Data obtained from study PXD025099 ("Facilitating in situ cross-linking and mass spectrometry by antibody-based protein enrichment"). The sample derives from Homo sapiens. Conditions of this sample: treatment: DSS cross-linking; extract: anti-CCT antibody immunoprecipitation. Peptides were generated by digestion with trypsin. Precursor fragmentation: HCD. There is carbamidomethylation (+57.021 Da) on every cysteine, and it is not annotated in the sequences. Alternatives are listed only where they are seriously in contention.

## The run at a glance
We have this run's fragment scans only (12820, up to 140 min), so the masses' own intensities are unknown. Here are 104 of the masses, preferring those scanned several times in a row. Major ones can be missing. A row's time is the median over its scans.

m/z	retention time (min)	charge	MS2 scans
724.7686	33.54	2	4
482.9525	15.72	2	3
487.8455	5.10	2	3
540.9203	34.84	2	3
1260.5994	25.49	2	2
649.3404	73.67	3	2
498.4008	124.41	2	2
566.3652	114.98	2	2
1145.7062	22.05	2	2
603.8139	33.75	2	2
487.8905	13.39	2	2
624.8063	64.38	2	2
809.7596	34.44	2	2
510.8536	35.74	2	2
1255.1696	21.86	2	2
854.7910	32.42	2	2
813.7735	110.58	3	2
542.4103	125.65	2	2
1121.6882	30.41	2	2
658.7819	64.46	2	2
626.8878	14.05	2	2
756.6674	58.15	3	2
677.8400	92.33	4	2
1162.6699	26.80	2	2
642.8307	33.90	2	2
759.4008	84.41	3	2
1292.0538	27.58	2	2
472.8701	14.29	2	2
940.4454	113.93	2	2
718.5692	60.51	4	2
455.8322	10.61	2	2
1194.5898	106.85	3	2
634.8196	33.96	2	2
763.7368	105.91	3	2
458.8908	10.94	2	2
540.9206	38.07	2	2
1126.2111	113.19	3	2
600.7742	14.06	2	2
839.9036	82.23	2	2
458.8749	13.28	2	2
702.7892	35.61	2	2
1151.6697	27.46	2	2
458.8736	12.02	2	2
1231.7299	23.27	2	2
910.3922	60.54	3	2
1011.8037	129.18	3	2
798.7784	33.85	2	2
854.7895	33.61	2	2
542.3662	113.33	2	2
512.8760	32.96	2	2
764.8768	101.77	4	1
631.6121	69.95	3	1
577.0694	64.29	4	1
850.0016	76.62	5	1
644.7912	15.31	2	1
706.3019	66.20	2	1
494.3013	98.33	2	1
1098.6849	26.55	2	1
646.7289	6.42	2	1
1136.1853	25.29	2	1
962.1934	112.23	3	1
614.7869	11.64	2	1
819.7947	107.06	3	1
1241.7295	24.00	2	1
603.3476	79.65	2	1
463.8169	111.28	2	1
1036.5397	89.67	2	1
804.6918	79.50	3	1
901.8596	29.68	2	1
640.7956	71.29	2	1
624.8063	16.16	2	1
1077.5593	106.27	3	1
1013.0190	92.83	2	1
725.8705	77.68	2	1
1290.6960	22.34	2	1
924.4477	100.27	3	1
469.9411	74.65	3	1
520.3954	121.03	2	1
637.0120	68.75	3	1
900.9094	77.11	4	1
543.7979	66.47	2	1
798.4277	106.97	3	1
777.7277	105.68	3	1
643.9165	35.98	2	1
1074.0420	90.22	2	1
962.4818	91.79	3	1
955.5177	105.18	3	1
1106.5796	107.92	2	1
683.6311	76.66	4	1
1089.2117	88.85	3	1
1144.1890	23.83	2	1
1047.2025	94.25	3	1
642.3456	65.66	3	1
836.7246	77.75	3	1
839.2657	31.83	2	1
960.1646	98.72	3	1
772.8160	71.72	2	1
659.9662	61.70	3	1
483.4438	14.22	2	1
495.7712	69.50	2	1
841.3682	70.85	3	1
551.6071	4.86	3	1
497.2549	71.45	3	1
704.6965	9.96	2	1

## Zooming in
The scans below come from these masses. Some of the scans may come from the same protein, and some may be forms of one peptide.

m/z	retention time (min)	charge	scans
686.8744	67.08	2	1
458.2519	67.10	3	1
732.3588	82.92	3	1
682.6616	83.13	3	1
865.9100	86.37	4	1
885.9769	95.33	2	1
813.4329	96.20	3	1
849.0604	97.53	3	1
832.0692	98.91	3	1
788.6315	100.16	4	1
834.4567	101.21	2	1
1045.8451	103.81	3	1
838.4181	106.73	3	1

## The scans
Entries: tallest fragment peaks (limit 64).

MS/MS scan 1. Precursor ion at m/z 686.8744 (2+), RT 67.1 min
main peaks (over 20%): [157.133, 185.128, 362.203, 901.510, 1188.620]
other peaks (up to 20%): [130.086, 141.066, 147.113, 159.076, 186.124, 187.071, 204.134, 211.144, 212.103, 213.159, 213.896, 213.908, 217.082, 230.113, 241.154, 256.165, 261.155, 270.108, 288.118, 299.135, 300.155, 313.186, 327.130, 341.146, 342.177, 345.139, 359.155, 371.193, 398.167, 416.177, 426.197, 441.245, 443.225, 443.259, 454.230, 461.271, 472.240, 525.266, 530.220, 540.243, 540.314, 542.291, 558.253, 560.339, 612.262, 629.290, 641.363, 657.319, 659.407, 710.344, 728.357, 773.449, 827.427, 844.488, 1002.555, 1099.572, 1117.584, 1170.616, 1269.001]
Likeliest peptide: AIADTGANVVVTGGK
Estimated confidence: 99%
Protein: T-complex protein 1 subunit theta (CCT8, P50990)
Matched peaks: y1-17 (130.086), internal TG-18 (141.066), y1 (147.113), a2 (157.133), internal TG (159.076), b2 (185.128), y2-18 (186.124), internal AD (187.071), y2 (204.134), internal TGA-18 (212.103), internal DT (217.082), internal TGA (230.113), b3 (256.165), y3 (261.155), internal ADT-18 (270.108), internal ADT (288.118), internal IAD (300.155), internal NVV (313.186), internal GANV (342.177), internal ADTG (345.139), y4 (362.203), b4 (371.193), y5-18 (443.259), b5-18 (454.230), y5 (461.271), b5 (472.240), y6 (560.339), y7 (659.407), y8 (773.449), y9 (844.488), y10 (901.510), y11 (1002.555), y12-18 (1099.572), y12 (1117.584), y13-18 (1170.616), y13 (1188.620)

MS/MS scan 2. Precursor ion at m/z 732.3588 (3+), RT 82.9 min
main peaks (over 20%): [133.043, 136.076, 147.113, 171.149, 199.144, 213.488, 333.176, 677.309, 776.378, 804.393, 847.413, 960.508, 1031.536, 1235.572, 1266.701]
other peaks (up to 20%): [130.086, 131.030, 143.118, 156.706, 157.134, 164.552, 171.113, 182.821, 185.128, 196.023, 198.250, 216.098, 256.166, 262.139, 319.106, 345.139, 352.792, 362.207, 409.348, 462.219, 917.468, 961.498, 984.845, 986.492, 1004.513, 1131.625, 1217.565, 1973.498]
Likeliest peptide: VVYGGGAAEISCALAVSQEADK
Estimated confidence: 99%
Protein: T-complex protein 1 subunit epsilon (CCT5, P48643)
Matched peaks: y1-17 (130.086), C(cam) immonium (133.043), Y immonium (136.076), internal AV-28 (143.118), y1 (147.113), internal AL-28 (157.134), internal AV (171.113), a2 (171.149), internal AL (185.128), b2 (199.144), internal SQ (216.098), internal ALA (256.166), y2 (262.139), internal SCA (319.106), y3 (333.176), internal SQE (345.139), b3 (362.207), y4 (462.219), y6 (677.309), y7 (776.378), b9 (804.393), y8 (847.413), b10 (917.468), b11-18 (986.492), b11 (1004.513), y10 (1031.536), b13-18 (1217.565), b13 (1235.572)

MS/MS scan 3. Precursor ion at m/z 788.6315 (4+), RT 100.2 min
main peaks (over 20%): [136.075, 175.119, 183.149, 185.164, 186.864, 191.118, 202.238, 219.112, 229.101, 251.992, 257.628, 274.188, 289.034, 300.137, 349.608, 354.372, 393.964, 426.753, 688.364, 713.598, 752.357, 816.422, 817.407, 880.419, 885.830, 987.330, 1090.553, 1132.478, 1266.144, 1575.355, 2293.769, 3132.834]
Likeliest peptide: AFADALEVIPMALSENSGMNPIQTM[Oxidation]TEVR
Estimated confidence: 90%
Protein: T-complex protein 1 subunit epsilon (CCT5, P48643)
Matched peaks: y1 (175.119), a2 (191.118), b2 (219.112), y2 (274.188), internal PMA (300.137), y6-64 (688.364), y6 (752.357), y7-64 (816.422), b8 (817.407), y7 (880.419), y9 (1090.553)

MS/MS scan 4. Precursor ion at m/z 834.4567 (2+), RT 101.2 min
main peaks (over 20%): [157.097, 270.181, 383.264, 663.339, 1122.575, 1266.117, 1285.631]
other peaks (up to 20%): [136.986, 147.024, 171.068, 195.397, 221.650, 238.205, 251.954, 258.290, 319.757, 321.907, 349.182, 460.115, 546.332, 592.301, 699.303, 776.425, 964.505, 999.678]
Likeliest peptide: [Carbamyl]-LLIYSASTLASGVSSR
Estimated confidence: 90%
Matched peaks: b1 (157.097), b2 (270.181), y3 (349.182), b3 (383.264), b4 (546.332), y6 (592.301), y7 (663.339), y8 (776.425), y10 (964.505), y12 (1122.575), y13 (1285.631)

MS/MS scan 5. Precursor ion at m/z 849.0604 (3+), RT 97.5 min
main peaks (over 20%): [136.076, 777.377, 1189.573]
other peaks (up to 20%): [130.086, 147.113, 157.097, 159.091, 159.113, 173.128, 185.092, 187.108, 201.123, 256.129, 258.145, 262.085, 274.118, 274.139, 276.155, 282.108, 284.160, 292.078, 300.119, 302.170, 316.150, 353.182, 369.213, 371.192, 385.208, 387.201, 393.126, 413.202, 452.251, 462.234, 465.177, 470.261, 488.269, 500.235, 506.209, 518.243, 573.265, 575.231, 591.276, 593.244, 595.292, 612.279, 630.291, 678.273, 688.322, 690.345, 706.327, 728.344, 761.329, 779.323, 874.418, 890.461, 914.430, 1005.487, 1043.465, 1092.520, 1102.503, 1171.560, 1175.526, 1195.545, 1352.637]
Likeliest peptide: SVSLTCMIN[Ammonia-loss]GFYPSDISVEWEK
Estimated confidence: 70%
Matched peaks: y1-17 (130.086), Y immonium (136.076), y1 (147.113), internal PS-28 (157.097), W immonium (159.091), a2 (159.113), internal SL-28 (173.128), internal PS (185.092), b2 (187.108), internal SL (201.123), b3-18 (256.129), y2-18 (258.145), internal TC (262.085), b3 (274.139), y2 (276.155), internal PSD-18 (282.108), internal SLT-18 (284.160), internal CM (292.078), internal PSD (300.119), internal SLT (302.170), internal SDI (316.150), b4-18 (369.213), internal TCM (393.126), internal PSDI (413.202), y3 (462.234), internal N[Ammonia-loss]GFY (465.177), b5-18 (470.261), b5 (488.269), internal PSDIS (500.235), internal LTCM (506.209), y4-18 (573.265), y4 (591.276), y10^2+ (595.292), b6-18 (630.291), y5 (690.345), b7-18 (761.329), y6 (777.377), b8-18 (874.418), y7 (890.461), y8 (1005.487), y9 (1092.520), y10-18 (1171.560), b11-18 (1175.526), y10 (1189.573), y11 (1352.637)

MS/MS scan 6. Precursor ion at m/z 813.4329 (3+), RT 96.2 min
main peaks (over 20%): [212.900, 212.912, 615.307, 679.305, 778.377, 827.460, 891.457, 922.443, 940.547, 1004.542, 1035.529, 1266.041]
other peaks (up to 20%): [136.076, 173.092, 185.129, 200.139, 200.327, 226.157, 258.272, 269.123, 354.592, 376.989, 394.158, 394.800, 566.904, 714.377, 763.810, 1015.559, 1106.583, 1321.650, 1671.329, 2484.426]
Likeliest peptide: [Gln->pyro-Glu]-QLLHSCTVIATNILLVDEIM[Oxidation]R
Estimated confidence: 90%
Protein: T-complex protein 1 subunit zeta (CCT6A, P40227) (or a close relative)
Matched peaks: y5-64 (615.307), y5 (679.305), y6-64 (714.377), y6 (778.377), y7-64 (827.460), y7 (891.457), b8 (922.443), y8-64 (940.547), y8 (1004.542), b9 (1035.529), b12 (1321.650)

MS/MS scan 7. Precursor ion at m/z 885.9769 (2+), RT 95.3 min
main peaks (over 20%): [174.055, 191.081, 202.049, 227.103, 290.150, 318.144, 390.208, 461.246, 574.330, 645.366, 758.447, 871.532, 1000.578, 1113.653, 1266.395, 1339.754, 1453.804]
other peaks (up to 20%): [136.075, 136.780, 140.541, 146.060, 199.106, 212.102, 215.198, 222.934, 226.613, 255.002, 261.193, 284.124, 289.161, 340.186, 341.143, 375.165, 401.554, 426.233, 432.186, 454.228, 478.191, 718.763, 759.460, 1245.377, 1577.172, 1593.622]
Likeliest peptide: W[Dioxidation]VGGPEIELIAIATGGR
Estimated confidence: 90%
Protein: T-complex protein 1 subunit epsilon (CCT5, P48643)
Matched peaks: a1 (191.081), internal PE-28 (199.106), internal GGP (212.102), internal PE (227.103), internal GPE (284.124), y3 (289.161), a2 (290.150), b2 (318.144), internal PEI (340.186), internal GGPE (341.143), b3 (375.165), y4 (390.208), b4 (432.186), y5 (461.246), y6 (574.330), y7 (645.366), y8 (758.447), y9 (871.532), y10 (1000.578), y11 (1113.653), y13 (1339.754), y15 (1453.804)

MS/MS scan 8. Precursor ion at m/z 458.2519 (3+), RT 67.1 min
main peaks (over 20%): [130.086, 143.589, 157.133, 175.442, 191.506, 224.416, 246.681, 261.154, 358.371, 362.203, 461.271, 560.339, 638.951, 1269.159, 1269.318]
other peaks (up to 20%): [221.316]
The same neutral mass as scan 1, at another charge and at about the same time. The peaks in common include scan 1's y3, y4, y5 and y6.
Likeliest peptide: AIADTGANVVVTGGK
Estimated confidence: 90%
Protein: T-complex protein 1 subunit theta (CCT8, P50990)
Matched peaks: y1-17 (130.086), a2 (157.133), y3 (261.154), y4 (362.203), y5 (461.271), y6 (560.339)

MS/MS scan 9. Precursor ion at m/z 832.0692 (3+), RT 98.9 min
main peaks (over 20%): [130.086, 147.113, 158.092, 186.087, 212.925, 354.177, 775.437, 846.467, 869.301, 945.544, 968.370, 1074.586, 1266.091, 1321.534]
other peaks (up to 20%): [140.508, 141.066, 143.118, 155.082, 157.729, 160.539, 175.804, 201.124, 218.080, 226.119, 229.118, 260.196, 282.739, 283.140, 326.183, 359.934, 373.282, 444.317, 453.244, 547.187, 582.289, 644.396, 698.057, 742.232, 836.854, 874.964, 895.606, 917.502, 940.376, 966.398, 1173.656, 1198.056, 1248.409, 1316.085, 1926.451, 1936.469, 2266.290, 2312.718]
Likeliest peptide: NAIDDGCVVPGAGAVEVAMAEALIK plus an aluminium ion in place of three protons (+23.958 Da), site not determined
Estimated confidence: 90%
Protein: T-complex protein 1 subunit zeta (CCT6A, P40227)
Matched peaks: y1-17 (130.086), y1 (147.113), internal PG (155.082), a2 (158.092), b2 (186.087), internal VE-28 (201.124), internal PGA (226.119), internal VE (229.118), y2 (260.196), internal PGAG (283.140), internal PGAGA (354.177), y3 (373.282), y4 (444.317), internal PGAGAV (453.244), y6 (644.396), y7 (775.437), y8 (846.467), b8 (869.301), a9 (940.376), y9 (945.544), b9 (968.370), y10 (1074.586), y11 (1173.656), b14 (1321.534)

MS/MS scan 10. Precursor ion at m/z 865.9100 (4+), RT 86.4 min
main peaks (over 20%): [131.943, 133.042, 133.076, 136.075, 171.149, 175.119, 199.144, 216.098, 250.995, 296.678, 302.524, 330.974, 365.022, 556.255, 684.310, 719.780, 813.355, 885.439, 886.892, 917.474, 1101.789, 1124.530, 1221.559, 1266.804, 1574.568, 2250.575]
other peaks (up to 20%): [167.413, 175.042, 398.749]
Likeliest peptide: VVYGGGAAEISCALAVSQEADKCPTLEQYAM[Oxidation]R
Estimated confidence: 60%
Protein: T-complex protein 1 subunit epsilon (CCT5, P48643), if the peptide is right
Matched peaks: C(cam) immonium (133.042), Y immonium (136.075), a2 (171.149), y1 (175.119), b2 (199.144), internal SQ (216.098), y4 (556.255), y5 (684.310), y6 (813.355), b10 (917.474), y9 (1124.530)

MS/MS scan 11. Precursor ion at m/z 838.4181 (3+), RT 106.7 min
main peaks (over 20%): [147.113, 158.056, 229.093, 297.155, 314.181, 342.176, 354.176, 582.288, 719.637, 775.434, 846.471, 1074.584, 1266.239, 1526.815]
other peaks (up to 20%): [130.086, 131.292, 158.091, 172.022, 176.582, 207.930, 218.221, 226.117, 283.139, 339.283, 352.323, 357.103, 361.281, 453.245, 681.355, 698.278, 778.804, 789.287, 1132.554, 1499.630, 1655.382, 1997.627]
Likeliest peptide: [Carbamyl]-NAIDDGCVVPGAGAVEVAMAEALIK
Estimated confidence: 40%
Protein: T-complex protein 1 subunit zeta (CCT6A, P40227), if the peptide is right
Matched peaks: y1-17 (130.086), y1 (147.113), b1 (158.056), internal PGA (226.117), b2 (229.093), internal PGAG (283.139), a3 (314.181), b3 (342.176), internal PGAGA (354.176), internal PGAGAV (453.245), y7 (775.434), b7 (789.287), y8 (846.471), y10 (1074.584), y16 (1526.815)

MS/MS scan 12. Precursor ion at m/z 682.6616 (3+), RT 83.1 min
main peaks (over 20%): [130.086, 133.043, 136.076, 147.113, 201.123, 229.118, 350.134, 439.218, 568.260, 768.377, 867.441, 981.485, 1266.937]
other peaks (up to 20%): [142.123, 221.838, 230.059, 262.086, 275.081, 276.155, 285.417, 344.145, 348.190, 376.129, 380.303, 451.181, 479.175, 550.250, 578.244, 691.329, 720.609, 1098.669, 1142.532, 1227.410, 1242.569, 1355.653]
Likeliest peptide: VEDAYILTCNVSLEYEK
Estimated confidence: 99%
Protein: T-complex protein 1 subunit zeta (CCT6A, P40227)
Matched peaks: y1-17 (130.086), C(cam) immonium (133.043), Y immonium (136.076), y1 (147.113), a2 (201.123), b2 (229.118), internal TC (262.086), internal CN (275.081), y2 (276.155), b3 (344.145), internal AYI (348.190), internal DAY (350.134), internal TCN (376.129), y3 (439.218), internal EDAY (479.175), y4-18 (550.250), y4 (568.260), b5 (578.244), b6 (691.329), y6 (768.377), y7 (867.441), y8 (981.485), y10 (1242.569), y11 (1355.653)

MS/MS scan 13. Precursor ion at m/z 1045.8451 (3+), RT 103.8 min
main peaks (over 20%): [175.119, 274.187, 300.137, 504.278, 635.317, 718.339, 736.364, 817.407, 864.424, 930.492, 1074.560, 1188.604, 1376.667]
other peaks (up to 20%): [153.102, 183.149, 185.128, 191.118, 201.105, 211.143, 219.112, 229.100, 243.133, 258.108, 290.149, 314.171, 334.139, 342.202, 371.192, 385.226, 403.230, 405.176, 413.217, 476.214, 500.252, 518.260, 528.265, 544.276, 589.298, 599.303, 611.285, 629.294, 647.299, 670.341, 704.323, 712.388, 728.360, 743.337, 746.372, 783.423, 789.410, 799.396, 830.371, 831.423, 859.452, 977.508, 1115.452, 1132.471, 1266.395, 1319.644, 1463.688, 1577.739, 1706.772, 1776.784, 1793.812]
Relative to scan 3, this peptide measures about 15.98 Da lighter. Shared peaks include that scan's b2, b8, y1 and y2. Moved by the same mass: scan 3's y6 to 736.364, y7 to 864.424, y9 to 1074.560.
Likeliest peptide: AFADALEVIPMALSENSGMNPIQTMTEVR
Estimated confidence: 99%
Protein: T-complex protein 1 subunit epsilon (CCT5, P48643)
Matched peaks: y1 (175.119), internal IP-28 (183.149), internal AL (185.128), a2 (191.118), internal PM-28 (201.105), internal IP (211.143), b2 (219.112), internal PM (229.100), internal LE (243.133), internal ADA (258.108), y2 (274.187), b3 (290.149), internal PMA (300.137), internal ALE (314.171), internal FAD (334.139), internal LEV (342.202), internal ADAL (371.192), y3 (403.230), b4 (405.176), b5 (476.214), internal PMALS (500.252), y4 (504.278), b6 (589.298), internal PMALSE (629.294), y5 (635.317), b7 (718.339), y6 (736.364), a8 (789.410), b8-18 (799.396), b8 (817.407), y7 (864.424), b9 (930.492), y8 (977.508), y9 (1074.560), y10 (1188.604), y11 (1319.644), y12 (1376.667), y13 (1463.688), y14 (1577.739), y15 (1706.772), y16-17 (1776.784), y16 (1793.812)

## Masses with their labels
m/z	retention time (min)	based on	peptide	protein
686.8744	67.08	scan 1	AIADTGANVVVTGGK	CCT8
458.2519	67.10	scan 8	AIADTGANVVVTGGK	CCT8
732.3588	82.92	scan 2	VVYGGGAAEISCALAVSQEADK	CCT5
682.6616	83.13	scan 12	VEDAYILTCNVSLEYEK	CCT6A
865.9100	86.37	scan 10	VVYGGGAAEISCALAVSQEADKCPTLEQYAM[Oxidation]R (uncertain)	CCT5, if the peptide is right
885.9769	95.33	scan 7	W[Dioxidation]VGGPEIELIAIATGGR	CCT5
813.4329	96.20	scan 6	[Gln->pyro-Glu]-QLLHSCTVIATNILLVDEIM[Oxidation]R	CCT6A (or a close relative)
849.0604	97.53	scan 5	SVSLTCMIN[Ammonia-loss]GFYPSDISVEWEK (uncertain)	-
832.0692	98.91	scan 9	NAIDDGCVVPGAGAVEVAMAEALIK + an aluminium ion in place of three protons (+23.958 Da) (site open)	CCT6A
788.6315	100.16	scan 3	AFADALEVIPMALSENSGMNPIQTM[Oxidation]TEVR	CCT5
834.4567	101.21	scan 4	[Carbamyl]-LLIYSASTLASGVSSR	-
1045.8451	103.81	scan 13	AFADALEVIPMALSENSGMNPIQTMTEVR	CCT5
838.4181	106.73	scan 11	[Carbamyl]-NAIDDGCVVPGAGAVEVAMAEALIK (only a guess)	CCT6A, if the peptide is right

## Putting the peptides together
- Scans 2, 3, 7 and 13: 3 peptides of T-complex protein 1 subunit epsilon (CCT5, P48643). These scans cover residues 324-340, 418-439 and 450-478 of its 541 residues. Scan 10 may belong here too.
- Scans 6, 9 and 12: 3 peptides of T-complex protein 1 subunit zeta (CCT6A, P40227). These scans cover residues 225-241, 400-424 and 503-523 of its 531 residues. 1 of the peptides could also come from a close relative. Scan 11 may belong here too.